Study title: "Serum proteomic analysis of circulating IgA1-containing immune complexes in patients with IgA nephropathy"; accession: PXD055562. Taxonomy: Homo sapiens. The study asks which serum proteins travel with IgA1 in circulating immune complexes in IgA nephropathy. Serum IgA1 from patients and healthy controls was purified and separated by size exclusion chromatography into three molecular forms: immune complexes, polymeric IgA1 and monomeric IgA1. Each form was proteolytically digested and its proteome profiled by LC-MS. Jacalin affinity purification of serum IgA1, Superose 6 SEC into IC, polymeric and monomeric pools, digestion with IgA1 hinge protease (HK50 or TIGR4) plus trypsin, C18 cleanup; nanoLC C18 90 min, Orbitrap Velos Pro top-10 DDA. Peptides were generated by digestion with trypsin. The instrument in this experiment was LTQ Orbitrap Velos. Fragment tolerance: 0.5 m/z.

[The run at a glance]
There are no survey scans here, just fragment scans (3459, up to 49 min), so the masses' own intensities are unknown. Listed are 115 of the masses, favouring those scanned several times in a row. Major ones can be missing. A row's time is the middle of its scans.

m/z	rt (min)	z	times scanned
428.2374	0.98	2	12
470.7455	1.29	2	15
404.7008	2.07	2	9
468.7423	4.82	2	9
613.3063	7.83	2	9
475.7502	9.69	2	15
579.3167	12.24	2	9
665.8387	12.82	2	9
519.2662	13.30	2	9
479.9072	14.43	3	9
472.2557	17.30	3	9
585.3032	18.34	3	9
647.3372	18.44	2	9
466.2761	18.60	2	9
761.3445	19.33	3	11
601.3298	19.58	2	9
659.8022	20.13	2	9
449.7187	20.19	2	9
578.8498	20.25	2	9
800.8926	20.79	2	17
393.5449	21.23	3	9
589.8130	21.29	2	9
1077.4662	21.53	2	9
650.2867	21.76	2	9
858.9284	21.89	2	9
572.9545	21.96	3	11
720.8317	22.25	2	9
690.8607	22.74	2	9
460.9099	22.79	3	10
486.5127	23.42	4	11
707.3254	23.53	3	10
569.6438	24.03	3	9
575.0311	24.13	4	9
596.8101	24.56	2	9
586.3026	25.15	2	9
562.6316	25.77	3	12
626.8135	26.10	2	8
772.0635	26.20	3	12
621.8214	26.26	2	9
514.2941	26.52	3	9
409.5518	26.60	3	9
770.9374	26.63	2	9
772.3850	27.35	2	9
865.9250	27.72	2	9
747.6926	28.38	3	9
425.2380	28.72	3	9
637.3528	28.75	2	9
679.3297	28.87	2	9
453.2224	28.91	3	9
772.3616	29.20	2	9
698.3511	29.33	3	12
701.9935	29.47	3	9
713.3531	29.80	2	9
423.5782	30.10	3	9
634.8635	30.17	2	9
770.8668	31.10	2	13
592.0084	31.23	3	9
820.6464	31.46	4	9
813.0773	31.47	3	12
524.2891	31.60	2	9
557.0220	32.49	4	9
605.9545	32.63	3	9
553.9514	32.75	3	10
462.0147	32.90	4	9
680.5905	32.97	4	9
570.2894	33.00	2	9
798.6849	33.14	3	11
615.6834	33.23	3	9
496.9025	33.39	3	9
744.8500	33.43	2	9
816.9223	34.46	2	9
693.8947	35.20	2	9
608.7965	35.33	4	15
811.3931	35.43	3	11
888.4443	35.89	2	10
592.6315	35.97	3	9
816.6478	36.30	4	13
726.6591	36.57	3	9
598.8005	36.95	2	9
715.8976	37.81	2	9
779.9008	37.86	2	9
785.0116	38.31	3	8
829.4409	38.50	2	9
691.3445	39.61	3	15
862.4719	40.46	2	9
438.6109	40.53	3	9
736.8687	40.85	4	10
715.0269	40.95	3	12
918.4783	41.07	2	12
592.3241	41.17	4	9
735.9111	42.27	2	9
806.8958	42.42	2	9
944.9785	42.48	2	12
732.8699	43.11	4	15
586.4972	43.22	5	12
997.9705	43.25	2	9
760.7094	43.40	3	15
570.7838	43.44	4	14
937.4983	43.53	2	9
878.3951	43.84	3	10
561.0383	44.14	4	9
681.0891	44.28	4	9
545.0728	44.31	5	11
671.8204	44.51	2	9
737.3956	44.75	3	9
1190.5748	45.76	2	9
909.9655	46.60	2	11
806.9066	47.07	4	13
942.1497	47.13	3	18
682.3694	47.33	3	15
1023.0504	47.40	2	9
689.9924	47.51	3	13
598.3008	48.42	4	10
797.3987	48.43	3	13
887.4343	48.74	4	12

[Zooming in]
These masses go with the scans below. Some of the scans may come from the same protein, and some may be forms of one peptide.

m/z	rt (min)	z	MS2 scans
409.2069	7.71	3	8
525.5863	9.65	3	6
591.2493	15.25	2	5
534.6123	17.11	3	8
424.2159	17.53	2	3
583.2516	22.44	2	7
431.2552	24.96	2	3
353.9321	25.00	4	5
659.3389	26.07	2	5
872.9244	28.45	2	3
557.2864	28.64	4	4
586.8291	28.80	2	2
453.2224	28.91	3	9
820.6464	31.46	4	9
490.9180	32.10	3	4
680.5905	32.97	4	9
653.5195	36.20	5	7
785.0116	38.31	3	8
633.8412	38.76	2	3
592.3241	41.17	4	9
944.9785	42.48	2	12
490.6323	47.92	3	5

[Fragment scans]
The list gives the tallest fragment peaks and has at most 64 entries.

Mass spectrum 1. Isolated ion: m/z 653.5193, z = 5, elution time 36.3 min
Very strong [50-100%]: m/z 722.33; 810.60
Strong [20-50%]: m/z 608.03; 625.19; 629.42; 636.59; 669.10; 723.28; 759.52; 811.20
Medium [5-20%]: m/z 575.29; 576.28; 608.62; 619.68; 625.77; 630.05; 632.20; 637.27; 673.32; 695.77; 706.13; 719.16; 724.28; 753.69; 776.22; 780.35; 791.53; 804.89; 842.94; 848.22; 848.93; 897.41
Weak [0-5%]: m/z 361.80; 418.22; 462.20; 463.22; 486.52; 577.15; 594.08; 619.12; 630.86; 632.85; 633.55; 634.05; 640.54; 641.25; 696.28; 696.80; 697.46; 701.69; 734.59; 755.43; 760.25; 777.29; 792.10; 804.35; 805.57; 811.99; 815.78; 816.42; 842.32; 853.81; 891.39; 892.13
Fragment matches: 462.20 y_4+, 463.22 y_4+ M+1, 575.29 y_5+, 576.28 y_5+ M+1, 722.33 y_6+, 723.28 y_6+ M+1, 804.89 y_14++, 810.60 b_21+++, 848.22 b_22+++
Peptide matches: {"VLVDHFGYTKDDKHEQDMVNGIM[+15.9949]LSVEK": "55%", "VLVDHFGYTKDDKHEQDM[+15.9949]VNGIMLSVEK": "35%"}

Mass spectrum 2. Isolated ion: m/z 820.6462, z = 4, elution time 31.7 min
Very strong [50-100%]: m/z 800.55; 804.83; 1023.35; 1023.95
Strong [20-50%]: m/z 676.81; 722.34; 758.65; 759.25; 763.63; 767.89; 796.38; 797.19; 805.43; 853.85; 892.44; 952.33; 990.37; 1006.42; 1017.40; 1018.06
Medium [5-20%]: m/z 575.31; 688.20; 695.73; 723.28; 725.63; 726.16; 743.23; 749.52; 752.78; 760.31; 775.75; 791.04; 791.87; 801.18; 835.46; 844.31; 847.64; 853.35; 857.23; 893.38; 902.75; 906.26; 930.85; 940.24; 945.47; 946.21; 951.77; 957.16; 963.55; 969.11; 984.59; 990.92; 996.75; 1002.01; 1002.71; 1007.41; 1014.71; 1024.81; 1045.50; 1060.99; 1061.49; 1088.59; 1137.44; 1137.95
Fragment matches: 575.31 y_5+, 676.81 b_17+++, 695.73 b_12++, 722.34 y_6+, 723.28 y_6+ M+1, 835.46 y_7+, 892.44 y_8+, 893.38 y_8+ M+1, 940.24 b_24+++, 945.47 y_16++, 957.16 b_16++, 990.37 y_25+++, 1006.42 y_9+, 1007.41 y_9+ M+1, 1014.71 b_17++, 1023.35 y_26+++
Peptide matches: {"VLVDHFGYTKDDKHEQDM[+15.9949]VNGIM[+15.9949]LSVEK": "98%"}

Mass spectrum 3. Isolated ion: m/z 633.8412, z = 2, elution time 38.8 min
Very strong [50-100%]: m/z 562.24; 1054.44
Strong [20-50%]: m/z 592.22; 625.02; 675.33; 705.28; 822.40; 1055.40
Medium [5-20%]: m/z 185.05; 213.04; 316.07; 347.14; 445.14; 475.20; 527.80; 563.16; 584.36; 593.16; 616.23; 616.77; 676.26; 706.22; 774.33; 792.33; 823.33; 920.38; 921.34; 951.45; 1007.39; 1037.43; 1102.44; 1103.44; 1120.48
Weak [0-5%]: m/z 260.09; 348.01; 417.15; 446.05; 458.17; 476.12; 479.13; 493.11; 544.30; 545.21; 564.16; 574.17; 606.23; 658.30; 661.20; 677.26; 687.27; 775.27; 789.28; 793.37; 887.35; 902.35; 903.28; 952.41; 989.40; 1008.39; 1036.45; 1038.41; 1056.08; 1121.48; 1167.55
Fragment matches: 185.05 a_2+, 213.04 b_2+, 260.09 y_2+, 316.07 b_3+, 347.14 y_3+, 417.15 a_4+, 445.14 b_4+, 446.05 b_4+ M+1, 458.17 y_4-NH3+, 475.20 y_4+, 476.12 y_4+ M+1, 527.80 y_9++, 544.30 y_5-H2O+, 545.21 y_5-NH3+, 562.24 y_5+, 563.16 y_5+ M+1, 574.17 b_5-H2O+, 584.36 y_10++, 592.22 b_5+, 593.16 b_5+ M+1, 625.02 parent-H2O++, 658.30 y_6-NH3+, 675.33 y_6+, 676.26 y_6+ M+1, 687.27 b_6-H2O+, 705.28 b_6+, 706.22 b_6+ M+1, 774.33 b_7-H2O+, 775.27 b_7-H2O+ M+1, 792.33 b_7+, 793.37 b_7+ M+1, 822.40 y_7+, 823.33 y_7+ M+1, 902.35 b_8-H2O+, 920.38 b_8+, 921.34 b_8+ M+1, 951.45 y_8+, 952.41 y_8+ M+1, 989.40 b_9-H2O+, 1007.39 b_9+, 1008.39 b_9+ M+1, 1036.45 y_9-H2O+, 1037.43 y_9-NH3+, 1038.41 y_9-NH3+ M+1, 1054.44 y_9+, 1055.40 y_9+ M+1, 1102.44 b_10-H2O+, 1120.48 b_10+, 1121.48 b_10+ M+1, 1167.55 y_10+
Peptide matches: {"VLCEFISQSIK": "99%"}

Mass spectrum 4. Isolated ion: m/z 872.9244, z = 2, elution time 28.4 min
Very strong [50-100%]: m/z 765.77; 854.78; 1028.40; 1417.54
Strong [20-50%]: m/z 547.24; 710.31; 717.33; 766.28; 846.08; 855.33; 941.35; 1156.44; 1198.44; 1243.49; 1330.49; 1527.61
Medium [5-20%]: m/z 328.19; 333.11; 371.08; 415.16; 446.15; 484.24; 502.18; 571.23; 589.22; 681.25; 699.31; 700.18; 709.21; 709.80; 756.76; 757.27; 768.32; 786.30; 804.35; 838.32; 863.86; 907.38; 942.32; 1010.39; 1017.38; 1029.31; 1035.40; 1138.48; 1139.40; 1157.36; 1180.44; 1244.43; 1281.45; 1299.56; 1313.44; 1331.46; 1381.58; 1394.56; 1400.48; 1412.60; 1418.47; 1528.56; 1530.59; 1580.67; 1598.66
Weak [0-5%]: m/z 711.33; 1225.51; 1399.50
Fragment matches: 328.19 b_3+, 333.11 y_3+, 415.16 b_4+, 446.15 y_4+, 484.24 b_5-H2O+, 502.18 b_5+, 547.24 y_5+, 571.23 b_6-H2O+, 589.22 b_6+, 699.31 b_7-H2O+, 709.21 y_13++, 710.31 y_6+, 711.33 y_6+ M+1, 717.33 b_7+, 756.76 y_14-H2O++, 765.77 y_14++, 786.30 b_8-H2O+, 804.35 b_8+, 838.32 y_7+, 863.86 parent-H2O++, 907.38 b_9+, 941.35 y_8+, 942.32 y_8+ M+1, 1010.39 y_9-H2O+, 1017.38 b_10-H2O+, 1028.40 y_9+, 1029.31 y_9+ M+1, 1035.40 b_10+, 1138.48 y_10-H2O+, 1139.40 y_10-NH3+, 1156.44 y_10+, 1157.36 y_10+ M+1, 1180.44 b_11-H2O+, 1198.44 b_11+, 1225.51 y_11-H2O+, 1243.49 y_11+, 1244.43 y_11+ M+1, 1281.45 b_12-H2O+, 1299.56 b_12+, 1313.44 y_12-NH3+, 1330.49 y_12+, 1331.46 y_12+ M+1, 1394.56 b_13-H2O+, 1399.50 y_13-H2O+, 1400.48 y_13-NH3+, 1412.60 b_13+, 1417.54 y_13+, 1418.47 y_13+ M+1, 1527.61 b_14+, 1528.56 b_14+ M+1, 1530.59 y_14+, 1580.67 b_15-H2O+, 1598.66 b_15+
Peptide matches: {"TLISSSQSCQYTLDAK": "99%"}

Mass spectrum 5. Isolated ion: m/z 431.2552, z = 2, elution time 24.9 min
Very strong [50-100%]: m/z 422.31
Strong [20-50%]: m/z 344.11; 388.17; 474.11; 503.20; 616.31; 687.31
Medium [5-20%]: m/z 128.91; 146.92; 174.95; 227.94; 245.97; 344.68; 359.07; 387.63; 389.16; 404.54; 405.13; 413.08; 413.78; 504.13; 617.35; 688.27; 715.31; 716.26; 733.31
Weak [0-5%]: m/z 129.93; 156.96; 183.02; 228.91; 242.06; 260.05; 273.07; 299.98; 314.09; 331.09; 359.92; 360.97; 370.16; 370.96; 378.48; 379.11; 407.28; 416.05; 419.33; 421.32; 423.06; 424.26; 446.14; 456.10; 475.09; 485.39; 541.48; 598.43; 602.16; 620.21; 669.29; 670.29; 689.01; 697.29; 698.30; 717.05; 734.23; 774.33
Fragment matches: 128.91 y_1-H2O+, 156.96 b_2-H2O+, 174.95 b_2+, 227.94 b_3-H2O+, 242.06 y_2-H2O+, 245.97 b_3+, 260.05 y_2+, 331.09 a_4+, 344.11 y_6++, 359.07 b_4+, 359.92 b_4+ M+1, 370.16 y_3-H2O+, 387.63 y_7++, 388.17 y_3+, 389.16 y_3+ M+1, 422.31 parent-H2O++, 456.10 b_5-H2O+, 474.11 b_5+, 475.09 b_5+ M+1, 503.20 y_4+, 504.13 y_4+ M+1, 602.16 b_6+, 616.31 y_5+, 617.35 y_5+ M+1, 687.31 y_6+, 688.27 y_6+ M+1, 697.29 b_7-H2O+, 715.31 b_7+, 716.26 b_7+ M+1, 774.33 y_7+
Peptide matches: {"SSALDKLK": "99%"}

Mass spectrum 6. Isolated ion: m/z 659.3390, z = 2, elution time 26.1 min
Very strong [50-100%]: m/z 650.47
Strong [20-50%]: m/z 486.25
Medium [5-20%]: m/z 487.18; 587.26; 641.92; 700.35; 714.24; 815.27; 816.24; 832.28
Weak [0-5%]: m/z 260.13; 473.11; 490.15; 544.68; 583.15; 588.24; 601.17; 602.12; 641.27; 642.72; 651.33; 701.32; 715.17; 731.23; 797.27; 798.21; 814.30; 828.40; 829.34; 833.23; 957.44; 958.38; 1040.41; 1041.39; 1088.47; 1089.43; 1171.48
Fragment matches: 260.13 y_2+, 473.11 b_4-NH3+, 486.25 y_4+, 487.18 y_4+ M+1, 490.15 b_4+, 587.26 y_5+, 588.24 y_5+ M+1, 601.17 b_5-NH3+, 602.12 b_5-NH3+ M+1, 650.47 parent-H2O++, 700.35 y_6+, 701.32 y_6+ M+1, 714.24 b_6-NH3+, 715.17 b_6-NH3+ M+1, 731.23 b_6+, 814.30 b_7-H2O+, 815.27 b_7-NH3+, 816.24 b_7-NH3+ M+1, 828.40 y_7+, 829.34 y_7+ M+1, 832.28 b_7+, 833.23 b_7+ M+1, 957.44 y_8+, 958.38 y_8+ M+1, 1040.41 b_9-H2O+, 1041.39 b_9-NH3+, 1088.47 y_9+, 1089.43 y_9+ M+1
Peptide matches: {"QTMEQLTPELK": "99%"}

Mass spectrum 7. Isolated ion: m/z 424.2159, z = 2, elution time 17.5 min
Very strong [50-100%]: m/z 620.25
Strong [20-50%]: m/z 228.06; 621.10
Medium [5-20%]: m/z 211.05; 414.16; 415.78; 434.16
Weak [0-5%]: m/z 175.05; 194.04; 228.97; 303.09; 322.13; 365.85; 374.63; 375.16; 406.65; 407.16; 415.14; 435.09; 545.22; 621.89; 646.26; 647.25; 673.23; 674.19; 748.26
Fragment matches: 175.05 y_1+, 414.16 a_4+, 673.23 b_7+, 674.19 b_7+ M+1
Peptide matches: {"PESKGSSR": "25%"}

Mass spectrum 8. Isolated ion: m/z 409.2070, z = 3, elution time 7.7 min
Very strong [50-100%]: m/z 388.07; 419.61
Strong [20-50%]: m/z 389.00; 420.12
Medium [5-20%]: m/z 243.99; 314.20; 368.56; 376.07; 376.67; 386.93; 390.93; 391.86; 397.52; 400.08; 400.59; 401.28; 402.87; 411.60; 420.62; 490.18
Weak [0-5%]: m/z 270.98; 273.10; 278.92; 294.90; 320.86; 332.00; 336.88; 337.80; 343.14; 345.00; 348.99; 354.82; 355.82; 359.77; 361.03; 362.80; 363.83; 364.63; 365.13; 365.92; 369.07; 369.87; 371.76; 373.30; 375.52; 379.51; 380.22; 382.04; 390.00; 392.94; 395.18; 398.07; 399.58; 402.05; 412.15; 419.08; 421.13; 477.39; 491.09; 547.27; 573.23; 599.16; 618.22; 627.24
Fragment matches: 273.10 b_3+, 388.07 b_4+, 389.00 b_4+ M+1, 419.61 y_7++, 490.18 y_4+, 491.09 y_4+ M+1, 627.24 y_5+
Peptide matches: {"SGKDPNHFRPA": "95%"}

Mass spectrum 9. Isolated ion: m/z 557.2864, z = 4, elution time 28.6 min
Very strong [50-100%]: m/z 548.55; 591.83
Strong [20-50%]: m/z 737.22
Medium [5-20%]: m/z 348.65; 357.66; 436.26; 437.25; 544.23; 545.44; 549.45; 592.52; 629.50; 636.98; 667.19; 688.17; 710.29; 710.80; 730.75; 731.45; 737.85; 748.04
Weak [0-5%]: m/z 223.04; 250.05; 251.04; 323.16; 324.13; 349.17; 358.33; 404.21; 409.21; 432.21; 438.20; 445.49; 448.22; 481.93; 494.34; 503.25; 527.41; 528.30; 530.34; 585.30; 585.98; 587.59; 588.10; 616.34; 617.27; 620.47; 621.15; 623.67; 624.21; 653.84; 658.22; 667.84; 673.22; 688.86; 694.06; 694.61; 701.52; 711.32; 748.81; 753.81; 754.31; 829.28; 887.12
Fragment matches: 349.17 y_3+, 436.26 b_4-H2O+, 437.25 b_4-NH3+, 438.20 b_4-NH3+ M+1, 585.30 y_5+, 591.83 y_16+++, 667.19 y_18+++, 748.04 b_14-H2O++, 887.12 y_16++
Peptide matches: {"QVLLPSKDVMQGTDEHVVCK": "99%"}

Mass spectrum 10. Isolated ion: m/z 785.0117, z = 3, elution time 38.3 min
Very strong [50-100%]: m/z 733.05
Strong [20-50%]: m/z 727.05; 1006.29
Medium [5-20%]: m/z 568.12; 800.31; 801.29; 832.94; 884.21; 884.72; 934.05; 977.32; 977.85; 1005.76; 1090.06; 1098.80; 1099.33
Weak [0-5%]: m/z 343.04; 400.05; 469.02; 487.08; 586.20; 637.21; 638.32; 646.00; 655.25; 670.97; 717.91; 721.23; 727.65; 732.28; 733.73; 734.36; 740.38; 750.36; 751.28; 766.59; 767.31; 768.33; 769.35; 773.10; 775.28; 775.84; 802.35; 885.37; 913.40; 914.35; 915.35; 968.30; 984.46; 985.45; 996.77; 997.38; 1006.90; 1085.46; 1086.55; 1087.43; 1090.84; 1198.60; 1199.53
Fragment matches: 400.05 b_4+, 487.08 b_5+, 586.20 b_6+, 717.91 y_12++, 727.05 y_19-H2O+++, 733.05 y_19+++, 775.28 y_13++, 832.94 y_14++, 884.21 y_15++, 934.05 y_16++, 977.85 y_17++, 1006.29 y_18++, 1090.06 y_19-H2O++, 1099.33 y_19++
Peptide matches: {"GVWGSVCDDNWGEKEDQVVCK": "99%"}

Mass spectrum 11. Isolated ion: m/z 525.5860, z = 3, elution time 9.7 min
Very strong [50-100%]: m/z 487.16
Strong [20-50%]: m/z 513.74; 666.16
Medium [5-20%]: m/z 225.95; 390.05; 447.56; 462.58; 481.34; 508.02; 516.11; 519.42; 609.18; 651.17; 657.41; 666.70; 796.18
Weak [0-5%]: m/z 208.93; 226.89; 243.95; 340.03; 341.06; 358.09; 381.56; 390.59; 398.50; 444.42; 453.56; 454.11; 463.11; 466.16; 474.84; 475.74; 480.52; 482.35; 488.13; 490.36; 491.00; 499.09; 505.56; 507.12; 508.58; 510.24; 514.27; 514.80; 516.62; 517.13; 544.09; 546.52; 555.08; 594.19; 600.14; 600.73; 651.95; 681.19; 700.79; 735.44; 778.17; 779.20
Fragment matches: 225.95 b_2-H2O+, 243.95 b_2+, 398.50 b_6++, 447.56 y_7++, 453.56 b_7-H2O++, 462.58 b_7++, 466.16 y_3+, 487.16 y_11+++, 491.00 b_8++, 507.12 y_8-H2O++, 516.62 y_8++, 609.18 y_9++, 651.17 y_5+, 666.16 y_10++, 681.19 b_5+, 700.79 b_11++, 796.18 b_6+
Peptide matches: {"DKNWHDKGQQYR": "99%"}

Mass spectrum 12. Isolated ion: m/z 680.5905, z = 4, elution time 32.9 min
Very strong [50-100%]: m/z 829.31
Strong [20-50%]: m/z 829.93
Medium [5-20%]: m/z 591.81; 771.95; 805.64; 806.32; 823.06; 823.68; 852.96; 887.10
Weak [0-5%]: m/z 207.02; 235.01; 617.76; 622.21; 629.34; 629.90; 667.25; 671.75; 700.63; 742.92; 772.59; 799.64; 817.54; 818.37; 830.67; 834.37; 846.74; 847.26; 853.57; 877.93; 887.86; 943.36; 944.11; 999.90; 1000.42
Relative to scan 9, this peptide measures about 493.22 Da heavier. Recurring here: that scan's y_16++, y_16+++ and y_18+++.
Fragment matches: 207.02 a_2+, 235.01 b_2+, 591.81 y_16+++, 667.25 y_18+++, 742.92 y_20+++, 771.95 y_21+++, 805.64 y_22+++, 817.54 b_8-NH3+, 818.37 b_8-NH3+ M+1, 829.31 y_7+, 852.96 y_24+++, 887.10 y_16++
Peptide matches: {"YAATSQVLLPSKDVMQGTDEHVVCK": "99%"}

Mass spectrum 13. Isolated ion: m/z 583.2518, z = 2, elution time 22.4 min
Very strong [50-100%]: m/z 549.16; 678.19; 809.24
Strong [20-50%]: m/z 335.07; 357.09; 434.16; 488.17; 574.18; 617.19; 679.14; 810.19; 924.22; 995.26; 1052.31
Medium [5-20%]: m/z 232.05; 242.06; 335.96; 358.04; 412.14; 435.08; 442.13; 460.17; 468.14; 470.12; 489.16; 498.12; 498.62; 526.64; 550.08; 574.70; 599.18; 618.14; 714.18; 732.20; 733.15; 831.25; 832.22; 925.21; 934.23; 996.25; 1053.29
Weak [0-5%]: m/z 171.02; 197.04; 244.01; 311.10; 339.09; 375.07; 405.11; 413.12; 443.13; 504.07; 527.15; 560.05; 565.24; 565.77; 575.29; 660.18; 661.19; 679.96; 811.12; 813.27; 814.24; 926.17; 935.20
Fragment matches: 171.02 b_2+, 232.05 y_2+, 242.06 b_3+, 335.07 y_3+, 339.09 b_4-H2O+, 357.09 b_4+, 358.04 b_4+ M+1, 405.11 y_7++, 434.16 y_4+, 435.08 y_4+ M+1, 460.17 a_5+, 470.12 b_5-H2O+, 488.17 b_5+, 489.16 b_5+ M+1, 498.12 y_9++, 526.64 y_10++, 549.16 y_5+, 550.08 y_5+ M+1, 574.18 parent-H2O++, 599.18 b_6-H2O+, 617.19 b_6+, 618.14 b_6+ M+1, 660.18 y_6-H2O+, 678.19 y_6+, 679.14 y_6+ M+1, 714.18 b_7-H2O+, 732.20 b_7+, 733.15 b_7+ M+1, 809.24 y_7+, 810.19 y_7+ M+1, 813.27 b_8-H2O+, 814.24 b_8-H2O+ M+1, 831.25 b_8+, 832.22 b_8+ M+1, 924.22 y_8+, 925.21 y_8+ M+1, 934.23 b_9+, 935.20 b_9+ M+1, 995.26 y_9+, 996.25 y_9+ M+1, 1052.31 y_10+, 1053.29 y_10+ M+1
Peptide matches: {"LGADMEDVCGR": "99%"}

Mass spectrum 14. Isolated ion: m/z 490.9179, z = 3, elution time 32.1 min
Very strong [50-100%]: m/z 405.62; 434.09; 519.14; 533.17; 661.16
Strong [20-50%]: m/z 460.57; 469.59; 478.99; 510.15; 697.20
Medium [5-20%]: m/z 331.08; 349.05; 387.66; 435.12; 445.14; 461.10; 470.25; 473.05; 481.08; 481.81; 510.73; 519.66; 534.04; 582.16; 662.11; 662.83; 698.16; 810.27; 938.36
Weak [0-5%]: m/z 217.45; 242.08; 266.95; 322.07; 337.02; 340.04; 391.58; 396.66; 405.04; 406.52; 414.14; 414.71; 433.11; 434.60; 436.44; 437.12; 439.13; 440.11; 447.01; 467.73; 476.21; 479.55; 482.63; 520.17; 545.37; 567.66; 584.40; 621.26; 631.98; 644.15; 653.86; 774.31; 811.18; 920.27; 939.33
Fragment matches: 217.45 y_4++, 331.08 y_6++, 337.02 y_3+, 349.05 b_6++, 387.66 y_7++, 405.62 b_7++, 434.09 y_4+, 445.14 y_8++, 460.57 b_8-H2O++, 469.59 b_8++, 481.08 b_4+, 510.15 b_9-H2O++, 519.14 b_9++, 533.17 y_5+, 534.04 y_5+ M+1, 567.66 b_10++, 582.16 b_5+, 644.15 y_6-NH3+, 661.16 y_6+, 662.11 y_6+ M+1, 662.83 b_12++, 697.20 b_6+, 698.16 b_6+ M+1, 774.31 y_7+, 810.27 b_7+, 811.18 b_7+ M+1, 938.36 b_8+, 939.33 b_8+ M+1
Peptide matches: {"HVPFTDLQVPSCK": "99%"}

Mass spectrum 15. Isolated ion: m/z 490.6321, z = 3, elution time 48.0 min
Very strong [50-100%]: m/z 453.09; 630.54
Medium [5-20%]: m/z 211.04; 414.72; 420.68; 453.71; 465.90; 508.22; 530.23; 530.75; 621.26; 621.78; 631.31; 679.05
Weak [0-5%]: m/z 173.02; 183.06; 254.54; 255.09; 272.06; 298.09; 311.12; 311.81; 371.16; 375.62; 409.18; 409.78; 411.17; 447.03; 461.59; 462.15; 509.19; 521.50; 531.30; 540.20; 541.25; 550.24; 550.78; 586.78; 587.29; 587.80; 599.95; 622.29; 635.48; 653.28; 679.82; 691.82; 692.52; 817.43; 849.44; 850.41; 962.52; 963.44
Fragment matches: 183.06 a_2+, 211.04 b_2+, 254.54 y_4++, 371.16 y_3+, 409.18 y_7++, 411.17 b_4+, 414.72 y_11-H2O+++, 453.09 y_12+++, 465.90 y_8++, 508.22 y_4+, 509.19 y_4+ M+1, 530.23 y_9++, 550.24 b_10++, 586.78 y_10++, 599.95 b_11++, 621.26 y_5+, 621.78 y_11-NH3++ or y_11-H2O++, 630.54 y_11++, 653.28 b_6+, 679.05 y_12++, 817.43 y_7+, 849.44 b_8+, 850.41 b_8+ M+1, 962.52 b_9+, 963.44 b_9+ M+1
Peptide matches: {"LPSLELPVLHVPR": "99%"}

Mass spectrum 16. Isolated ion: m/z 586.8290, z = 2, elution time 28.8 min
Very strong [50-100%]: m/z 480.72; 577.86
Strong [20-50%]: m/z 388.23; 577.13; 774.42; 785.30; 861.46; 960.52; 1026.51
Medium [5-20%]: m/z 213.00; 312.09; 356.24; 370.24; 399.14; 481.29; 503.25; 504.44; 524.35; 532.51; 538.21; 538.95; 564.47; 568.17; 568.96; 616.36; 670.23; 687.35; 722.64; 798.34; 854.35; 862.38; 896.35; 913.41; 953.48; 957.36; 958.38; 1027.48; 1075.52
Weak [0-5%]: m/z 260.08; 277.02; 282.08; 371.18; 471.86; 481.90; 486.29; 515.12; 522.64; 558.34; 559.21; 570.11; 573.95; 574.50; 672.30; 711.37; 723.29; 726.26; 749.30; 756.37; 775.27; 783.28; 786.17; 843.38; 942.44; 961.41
Relative to scan 5, this peptide measures about 311.15 Da heavier. The peaks in common include scan 5's y_2+, y_3+, y_4+, y_5+, y_6+ and y_7+. Moved by the same mass: that scan's b_4+ to 670.23 (b_7+ here), b_5+ to 785.30 (b_8+ here), b_6+ to 913.41 (b_9+ here), b_7+ to 1026.51 (b_10+ here).
Fragment matches: 213.00 b_2+, 260.08 y_2+, 312.09 b_3+, 370.24 y_3-H2O+, 388.23 y_3+, 399.14 b_4+, 480.72 y_9++, 503.25 y_4+, 538.21 y_10++, 577.86 parent-H2O++, 616.36 y_5+, 670.23 b_7+, 687.35 y_6+, 756.37 y_7-H2O+, 774.42 y_7+, 775.27 y_7+ M+1, 785.30 b_8+, 786.17 b_8+ M+1, 843.38 y_8-H2O+, 861.46 y_8+, 862.38 y_8+ M+1, 896.35 b_9-NH3+, 913.41 b_9+, 942.44 y_9-H2O+, 960.52 y_9+, 961.41 y_9+ M+1, 1026.51 b_10+, 1027.48 b_10+ M+1, 1075.52 y_10+
Peptide matches: {"PDVSSALDKLK": "99%"}

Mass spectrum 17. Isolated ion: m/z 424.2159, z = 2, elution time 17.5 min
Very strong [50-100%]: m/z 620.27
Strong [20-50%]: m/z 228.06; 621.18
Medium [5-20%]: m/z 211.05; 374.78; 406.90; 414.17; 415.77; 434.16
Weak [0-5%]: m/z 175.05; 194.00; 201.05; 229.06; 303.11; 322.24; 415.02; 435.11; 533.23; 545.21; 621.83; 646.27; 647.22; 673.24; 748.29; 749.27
Fragment matches: nothing assigned
Peptide matches: no confident match

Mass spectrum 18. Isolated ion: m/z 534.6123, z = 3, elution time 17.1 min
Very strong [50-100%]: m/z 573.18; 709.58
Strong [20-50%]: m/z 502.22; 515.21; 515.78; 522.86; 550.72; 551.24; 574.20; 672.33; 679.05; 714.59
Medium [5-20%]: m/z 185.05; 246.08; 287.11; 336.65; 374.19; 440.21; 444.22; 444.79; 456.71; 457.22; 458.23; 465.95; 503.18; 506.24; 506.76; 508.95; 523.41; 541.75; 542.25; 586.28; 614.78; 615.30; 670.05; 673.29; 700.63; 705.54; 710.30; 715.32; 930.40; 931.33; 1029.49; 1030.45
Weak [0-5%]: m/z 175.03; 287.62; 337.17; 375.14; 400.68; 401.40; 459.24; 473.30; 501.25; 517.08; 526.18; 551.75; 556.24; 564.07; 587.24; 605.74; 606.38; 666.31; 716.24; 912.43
Fragment matches: 175.03 y_1+, 185.05 b_2+, 246.08 y_2+, 287.11 y_5++, 336.65 y_6++, 374.19 y_3+, 375.14 y_3+ M+1, 400.68 y_7++, 440.21 b_5-H2O+, 444.22 y_8++, 456.71 b_9-H2O++, 458.23 b_5+, 459.24 b_5+ M+1, 465.95 b_9++, 502.22 y_4+, 503.18 y_4+ M+1, 506.24 b_10-H2O++, 508.95 y_9++, 515.21 b_10++, 541.75 b_11-H2O++, 550.72 b_11++, 556.24 y_5-NH3+, 573.18 y_5+, 574.20 y_5+ M+1, 586.28 b_6+, 587.24 b_6+ M+1, 605.74 b_12-H2O++, 614.78 b_12++, 666.31 y_12++, 672.33 y_6+, 673.29 y_6+ M+1, 679.05 b_13++, 705.54 b_14-H2O++, 709.58 y_13++, 714.59 b_14++, 715.32 b_7+, 716.24 b_7+ M+1, 912.43 b_9-H2O+, 930.40 b_9+, 931.33 b_9+ M+1, 1029.49 b_10+, 1030.45 b_10+ M+1
Peptide matches: {"ALSSVQESQVAQQAR": "99%"}

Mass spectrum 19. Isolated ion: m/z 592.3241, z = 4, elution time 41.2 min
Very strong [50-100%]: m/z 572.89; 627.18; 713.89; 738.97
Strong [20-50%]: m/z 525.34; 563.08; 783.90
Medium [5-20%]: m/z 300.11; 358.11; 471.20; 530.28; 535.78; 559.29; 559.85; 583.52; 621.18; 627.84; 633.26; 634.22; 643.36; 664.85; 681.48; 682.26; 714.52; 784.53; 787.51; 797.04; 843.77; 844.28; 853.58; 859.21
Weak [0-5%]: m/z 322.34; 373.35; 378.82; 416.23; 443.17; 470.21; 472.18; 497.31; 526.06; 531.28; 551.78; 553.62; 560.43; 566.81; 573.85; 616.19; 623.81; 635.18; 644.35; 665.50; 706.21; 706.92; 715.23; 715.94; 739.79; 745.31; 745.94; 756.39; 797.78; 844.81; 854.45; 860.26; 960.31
Fragment matches: 416.23 y_3+, 471.20 b_4-NH3+, 472.18 b_4-NH3+ M+1, 530.28 y_4+, 559.29 y_9++, 572.89 y_14+++, 627.18 y_15+++, 633.26 b_5-H2O+, 643.36 y_5+, 644.35 y_5+ M+1, 664.85 y_16+++ or b_11-H2O++, 681.48 y_11++, 713.89 y_17+++, 756.39 y_6+, 797.04 b_13-H2O++
Peptide matches: {"QVFLYPEKDEPTYILNIKR": "90%"}

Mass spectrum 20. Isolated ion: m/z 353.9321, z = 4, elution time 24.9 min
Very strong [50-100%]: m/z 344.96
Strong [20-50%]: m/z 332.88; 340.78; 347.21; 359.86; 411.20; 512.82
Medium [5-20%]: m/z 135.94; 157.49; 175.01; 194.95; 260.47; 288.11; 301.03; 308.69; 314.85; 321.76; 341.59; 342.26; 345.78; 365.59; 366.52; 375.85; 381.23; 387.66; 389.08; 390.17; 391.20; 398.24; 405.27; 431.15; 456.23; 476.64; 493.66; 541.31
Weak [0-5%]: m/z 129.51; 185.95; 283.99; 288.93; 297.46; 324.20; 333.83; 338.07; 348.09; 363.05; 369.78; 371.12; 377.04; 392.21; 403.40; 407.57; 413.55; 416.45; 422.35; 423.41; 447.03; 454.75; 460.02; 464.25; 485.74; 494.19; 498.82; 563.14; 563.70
Fragment matches: 175.01 y_1+, 288.11 y_2+, 411.20 b_4+, 541.31 y_9-H2O++
Peptide matches: {"AELPRNEADELR": "80%"}

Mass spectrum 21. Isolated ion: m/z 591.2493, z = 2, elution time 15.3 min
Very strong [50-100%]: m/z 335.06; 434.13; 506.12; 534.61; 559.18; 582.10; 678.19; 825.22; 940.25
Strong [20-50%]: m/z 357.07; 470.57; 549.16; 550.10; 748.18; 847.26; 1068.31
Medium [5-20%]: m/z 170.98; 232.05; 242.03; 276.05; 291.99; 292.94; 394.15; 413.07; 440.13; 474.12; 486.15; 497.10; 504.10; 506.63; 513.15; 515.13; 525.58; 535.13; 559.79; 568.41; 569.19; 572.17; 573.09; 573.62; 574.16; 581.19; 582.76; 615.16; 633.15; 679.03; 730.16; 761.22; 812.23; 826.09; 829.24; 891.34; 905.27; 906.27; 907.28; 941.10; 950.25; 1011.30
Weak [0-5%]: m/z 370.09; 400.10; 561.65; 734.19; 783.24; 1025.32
Relative to scan 13, the neutral mass is about 15.99 Da heavier. Recurring here: that scan's b_2+, b_3+, b_4+, y_2+, y_3+, y_4+, y_5+ and y_6+. Moved by the same mass: scan 13's b_5+ to 504.10, b_6+ to 633.15, b_7+ to 748.18, b_8+ to 847.26, b_9+ to 950.25.
Fragment matches: 170.98 b_2+, 232.05 y_2+, 242.03 b_3+, 335.06 y_3+, 357.07 b_4+, 413.07 y_7++, 434.13 y_4+, 470.57 y_8++, 486.15 b_5-H2O+, 497.10 y_9-H2O++, 504.10 b_5+, 506.12 y_9++, 525.58 y_10-H2O++, 534.61 y_10++, 549.16 y_5+, 550.10 y_5+ M+1, 582.10 parent-H2O++, 615.16 b_6-H2O+, 633.15 b_6+, 678.19 y_6+, 679.03 y_6+ M+1, 730.16 b_7-H2O+, 748.18 b_7+, 825.22 y_7+, 826.09 y_7+ M+1, 829.24 b_8-H2O+, 847.26 b_8+, 940.25 y_8+, 941.10 y_8+ M+1, 950.25 b_9+, 1011.30 y_9+, 1068.31 y_10+
Peptide matches: {"LGADM[+15.9949]EDVCGR": "99%"}

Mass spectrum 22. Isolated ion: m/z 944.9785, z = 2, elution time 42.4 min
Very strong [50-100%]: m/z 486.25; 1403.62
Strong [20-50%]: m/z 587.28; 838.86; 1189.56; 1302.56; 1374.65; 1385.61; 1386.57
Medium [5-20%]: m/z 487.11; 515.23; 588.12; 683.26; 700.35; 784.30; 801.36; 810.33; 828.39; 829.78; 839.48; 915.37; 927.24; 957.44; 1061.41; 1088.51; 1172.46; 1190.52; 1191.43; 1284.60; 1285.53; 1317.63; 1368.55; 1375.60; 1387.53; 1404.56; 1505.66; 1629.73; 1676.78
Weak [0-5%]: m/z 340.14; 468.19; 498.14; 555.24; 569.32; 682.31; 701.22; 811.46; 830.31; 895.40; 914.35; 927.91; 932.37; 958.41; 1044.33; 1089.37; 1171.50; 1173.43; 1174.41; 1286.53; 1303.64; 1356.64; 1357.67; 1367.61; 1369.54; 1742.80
Relative to scan 6, this peptide measures about 571.28 Da heavier. The peaks in common include that scan's y_4+, y_5+, y_7+, y_8+ and y_9+. Shifted by that mass: scan 6's b_4+ to 1061.41 (b_10+ here), b_6+ to 1302.56 (b_12+ here), b_7+ to 1403.62 (b_13+ here).
Fragment matches: 468.19 y_4-H2O+, 486.25 y_4+, 487.11 y_4+ M+1, 498.14 b_5-NH3+, 515.23 b_5+, 555.24 b_6-NH3+, 569.32 y_5-H2O+, 587.28 y_5+, 588.12 y_5+ M+1, 683.26 b_7-NH3+, 700.35 y_6+ or b_7+, 784.30 b_8-NH3+, 801.36 b_8+, 828.39 y_7+, 829.78 y_15-H2O++, 838.86 y_15++, 895.40 y_16++, 914.35 b_9-H2O+, 915.37 b_9-NH3+, 932.37 b_9+, 957.44 y_8+, 958.41 y_8+ M+1, 1044.33 b_10-NH3+, 1061.41 b_10+, 1088.51 y_9+, 1089.37 y_9+ M+1, 1189.56 y_10+, 1190.52 y_10+ M+1, 1284.60 b_12-H2O+, 1285.53 b_12-NH3+, 1286.53 b_12-NH3+ M+1, 1302.56 b_12+, 1303.64 b_12+ M+1, 1317.63 y_11+, 1356.64 y_12-H2O+, 1357.67 y_12-NH3+, 1374.65 y_12+, 1385.61 b_13-H2O+, 1403.62 b_13+, 1404.56 b_13+ M+1, 1505.66 y_13+, 1629.73 b_15+, 1676.78 y_15+, 1742.80 b_16+
Peptide matches: {"VIGNMGQTMEQLTPELK": "99%"}

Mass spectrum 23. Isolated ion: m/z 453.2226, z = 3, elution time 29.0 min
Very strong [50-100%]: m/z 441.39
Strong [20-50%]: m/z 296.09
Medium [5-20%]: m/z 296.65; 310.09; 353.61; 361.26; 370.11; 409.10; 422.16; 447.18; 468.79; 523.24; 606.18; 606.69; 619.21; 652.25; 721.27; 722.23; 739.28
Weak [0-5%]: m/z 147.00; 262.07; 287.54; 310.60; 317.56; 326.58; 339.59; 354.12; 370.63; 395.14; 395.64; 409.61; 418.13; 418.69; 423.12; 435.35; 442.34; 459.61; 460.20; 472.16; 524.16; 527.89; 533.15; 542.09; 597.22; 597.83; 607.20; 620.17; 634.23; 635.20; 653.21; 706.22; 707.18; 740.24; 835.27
Fragment matches: 310.09 y_5++, 353.61 y_6++, 361.26 b_8-H2O++, 370.11 b_8++, 418.13 y_7++, 523.24 b_6+, 524.16 b_6+ M+1, 597.22 b_12-H2O++, 606.18 b_12++, 619.21 y_5+, 620.17 y_5+ M+1, 634.23 b_7-H2O+, 635.20 b_7-H2O+ M+1, 652.25 b_7+, 653.21 b_7+ M+1, 706.22 y_6+, 707.18 y_6+ M+1, 721.27 b_8-H2O+, 722.23 b_8-H2O+ M+1, 739.28 b_8+, 740.24 b_8+ M+1
Peptide matches: {"GHGTLGESPMPFK": "99%"}

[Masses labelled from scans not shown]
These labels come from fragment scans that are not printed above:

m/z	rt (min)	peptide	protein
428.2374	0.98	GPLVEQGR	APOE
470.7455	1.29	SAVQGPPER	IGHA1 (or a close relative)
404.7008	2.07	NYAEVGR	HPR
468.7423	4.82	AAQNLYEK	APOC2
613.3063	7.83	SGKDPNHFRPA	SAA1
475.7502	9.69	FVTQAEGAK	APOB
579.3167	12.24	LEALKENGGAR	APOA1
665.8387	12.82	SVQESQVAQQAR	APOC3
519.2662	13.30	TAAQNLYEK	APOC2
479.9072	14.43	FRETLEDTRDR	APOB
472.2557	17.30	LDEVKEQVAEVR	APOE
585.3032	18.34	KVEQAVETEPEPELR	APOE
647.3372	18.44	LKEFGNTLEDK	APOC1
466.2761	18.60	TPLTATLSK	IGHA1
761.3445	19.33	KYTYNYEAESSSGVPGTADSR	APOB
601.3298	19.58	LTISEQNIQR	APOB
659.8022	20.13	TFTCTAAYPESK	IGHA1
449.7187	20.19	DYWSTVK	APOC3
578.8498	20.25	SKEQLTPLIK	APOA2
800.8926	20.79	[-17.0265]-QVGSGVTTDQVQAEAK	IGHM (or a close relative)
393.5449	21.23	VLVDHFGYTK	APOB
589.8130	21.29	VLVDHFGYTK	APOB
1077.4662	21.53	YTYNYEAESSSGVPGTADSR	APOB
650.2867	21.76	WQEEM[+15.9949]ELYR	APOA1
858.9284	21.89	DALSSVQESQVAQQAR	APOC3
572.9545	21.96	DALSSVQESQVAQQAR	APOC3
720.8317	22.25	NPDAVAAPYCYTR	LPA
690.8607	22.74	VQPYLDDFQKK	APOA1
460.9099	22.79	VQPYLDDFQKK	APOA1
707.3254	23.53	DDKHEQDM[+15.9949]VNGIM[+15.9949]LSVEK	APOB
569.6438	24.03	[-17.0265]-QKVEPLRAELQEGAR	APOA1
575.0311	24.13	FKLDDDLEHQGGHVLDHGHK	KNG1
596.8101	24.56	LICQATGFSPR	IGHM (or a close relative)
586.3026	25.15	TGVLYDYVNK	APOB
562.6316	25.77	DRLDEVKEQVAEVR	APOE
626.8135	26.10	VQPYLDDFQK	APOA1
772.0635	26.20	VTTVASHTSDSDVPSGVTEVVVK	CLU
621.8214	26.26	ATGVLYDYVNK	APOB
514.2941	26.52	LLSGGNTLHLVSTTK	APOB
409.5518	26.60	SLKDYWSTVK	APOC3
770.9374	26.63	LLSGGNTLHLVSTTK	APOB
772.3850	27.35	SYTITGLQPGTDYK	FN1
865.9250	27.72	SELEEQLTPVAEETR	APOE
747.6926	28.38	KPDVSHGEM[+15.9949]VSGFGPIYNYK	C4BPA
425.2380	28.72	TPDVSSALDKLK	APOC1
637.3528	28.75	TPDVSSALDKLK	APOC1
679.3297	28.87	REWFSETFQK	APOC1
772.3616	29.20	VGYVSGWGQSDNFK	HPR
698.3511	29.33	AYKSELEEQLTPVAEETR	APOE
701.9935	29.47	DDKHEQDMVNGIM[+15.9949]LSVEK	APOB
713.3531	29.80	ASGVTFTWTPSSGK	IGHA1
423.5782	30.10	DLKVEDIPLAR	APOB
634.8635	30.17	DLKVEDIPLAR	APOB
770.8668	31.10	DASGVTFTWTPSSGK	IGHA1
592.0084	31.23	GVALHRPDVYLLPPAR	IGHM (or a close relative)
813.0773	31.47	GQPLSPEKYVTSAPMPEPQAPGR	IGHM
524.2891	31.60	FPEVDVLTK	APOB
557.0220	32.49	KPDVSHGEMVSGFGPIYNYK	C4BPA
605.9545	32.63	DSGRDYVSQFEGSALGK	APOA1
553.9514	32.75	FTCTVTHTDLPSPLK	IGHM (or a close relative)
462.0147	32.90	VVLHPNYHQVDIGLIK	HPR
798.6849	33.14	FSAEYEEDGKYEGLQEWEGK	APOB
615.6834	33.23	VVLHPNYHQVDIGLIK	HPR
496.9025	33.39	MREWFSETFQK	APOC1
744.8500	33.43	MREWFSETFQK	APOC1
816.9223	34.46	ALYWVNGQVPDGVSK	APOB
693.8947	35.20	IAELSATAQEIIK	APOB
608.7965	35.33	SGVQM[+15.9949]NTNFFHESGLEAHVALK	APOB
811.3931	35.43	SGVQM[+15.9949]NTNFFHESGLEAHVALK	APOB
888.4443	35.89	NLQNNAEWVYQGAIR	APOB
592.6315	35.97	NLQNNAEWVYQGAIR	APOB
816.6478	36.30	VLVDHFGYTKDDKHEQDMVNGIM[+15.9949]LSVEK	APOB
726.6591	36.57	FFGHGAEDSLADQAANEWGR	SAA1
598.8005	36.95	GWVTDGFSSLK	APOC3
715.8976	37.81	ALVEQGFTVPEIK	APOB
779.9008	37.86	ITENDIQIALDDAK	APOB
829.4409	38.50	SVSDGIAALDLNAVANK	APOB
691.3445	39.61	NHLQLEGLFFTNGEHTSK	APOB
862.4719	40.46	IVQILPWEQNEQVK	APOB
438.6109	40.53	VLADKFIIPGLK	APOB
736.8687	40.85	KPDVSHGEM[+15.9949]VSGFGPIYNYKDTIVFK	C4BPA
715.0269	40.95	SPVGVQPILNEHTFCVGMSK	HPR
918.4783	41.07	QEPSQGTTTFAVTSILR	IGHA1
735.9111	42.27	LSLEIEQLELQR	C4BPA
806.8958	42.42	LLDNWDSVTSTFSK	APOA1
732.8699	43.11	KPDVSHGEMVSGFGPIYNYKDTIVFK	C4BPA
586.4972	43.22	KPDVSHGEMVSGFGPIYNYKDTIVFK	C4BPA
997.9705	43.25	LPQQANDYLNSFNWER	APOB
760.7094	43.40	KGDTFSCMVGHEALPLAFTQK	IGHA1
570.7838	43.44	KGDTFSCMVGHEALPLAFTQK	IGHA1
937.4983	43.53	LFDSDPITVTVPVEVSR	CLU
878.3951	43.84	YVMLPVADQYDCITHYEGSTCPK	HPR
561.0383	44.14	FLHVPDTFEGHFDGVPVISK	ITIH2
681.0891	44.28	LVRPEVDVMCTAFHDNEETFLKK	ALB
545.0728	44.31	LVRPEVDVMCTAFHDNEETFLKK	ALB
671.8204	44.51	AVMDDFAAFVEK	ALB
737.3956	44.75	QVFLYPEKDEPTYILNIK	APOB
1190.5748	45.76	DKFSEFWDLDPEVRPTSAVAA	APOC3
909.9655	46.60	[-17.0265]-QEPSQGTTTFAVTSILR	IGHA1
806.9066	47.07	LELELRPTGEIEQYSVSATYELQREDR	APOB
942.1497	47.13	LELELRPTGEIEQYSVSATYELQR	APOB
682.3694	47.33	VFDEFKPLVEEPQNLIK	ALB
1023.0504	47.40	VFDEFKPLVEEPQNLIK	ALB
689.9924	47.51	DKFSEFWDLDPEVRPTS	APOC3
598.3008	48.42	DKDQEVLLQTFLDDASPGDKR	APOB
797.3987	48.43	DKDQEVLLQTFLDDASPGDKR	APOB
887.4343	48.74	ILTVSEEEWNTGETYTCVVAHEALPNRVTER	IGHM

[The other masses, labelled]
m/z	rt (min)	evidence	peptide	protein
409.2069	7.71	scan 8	SGKDPNHFRPA	SAA1
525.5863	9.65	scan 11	DKNWHDKGQQYR	APOL1
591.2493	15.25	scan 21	LGADM[+15.9949]EDVCGR	APOE
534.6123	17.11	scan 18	ALSSVQESQVAQQAR	APOC3
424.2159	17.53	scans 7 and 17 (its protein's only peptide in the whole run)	PESKGSSR (only a guess)	CFAP54, if the peptide is right (rests on one peptide)
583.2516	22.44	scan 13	LGADMEDVCGR	APOE
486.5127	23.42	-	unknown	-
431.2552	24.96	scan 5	SSALDKLK	APOC1
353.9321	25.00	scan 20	AELPRNEADELR (uncertain)	APOL1, if the peptide is right
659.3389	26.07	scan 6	QTMEQLTPELK	APOB
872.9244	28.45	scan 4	TLISSSQSCQYTLDAK	APOB
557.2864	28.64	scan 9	QVLLPSKDVMQGTDEHVVCK	IGHM
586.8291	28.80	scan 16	PDVSSALDKLK	APOC1
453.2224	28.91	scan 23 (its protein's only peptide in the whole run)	GHGTLGESPMPFK	TMC2 (rests on one peptide)
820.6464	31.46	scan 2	VLVDHFGYTKDDKHEQDM[+15.9949]VNGIM[+15.9949]LSVEK	APOB
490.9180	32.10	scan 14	HVPFTDLQVPSCK	APOB
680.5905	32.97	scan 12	YAATSQVLLPSKDVMQGTDEHVVCK	IGHM
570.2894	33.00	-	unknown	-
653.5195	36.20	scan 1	VLVDHFGYTKDDKHEQDMVNGIM[+15.9949]LSVEK (site uncertain)	APOB
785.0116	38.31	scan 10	GVWGSVCDDNWGEKEDQVVCK	CD5L
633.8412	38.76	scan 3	VLCEFISQSIK	APOB
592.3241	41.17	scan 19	QVFLYPEKDEPTYILNIKR	APOB
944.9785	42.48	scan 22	VIGNMGQTMEQLTPELK	APOB
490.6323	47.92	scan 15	LPSLELPVLHVPR	APOB

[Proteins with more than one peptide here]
- Scans 1, 2, 3, 4, 6, 14, 15, 19 and 22: 8 peptides of Apolipoprotein B-100 (APOB, P04114). These scans cover residues 140-158, 237-252, 491-507, 733-760, 3192-3202, 3299-3311 and 3750-3762 of its 4563 residues.
- Scans 5 and 16: 2 peptides of Apolipoprotein C-I (APOC1, P02654). These scans cover residues 28-38 of its 83 residues.
- Scans 9 and 12: 2 peptides of Immunoglobulin heavy constant mu (IGHM, P01871). These scans cover residues 65-89 of its 474 residues.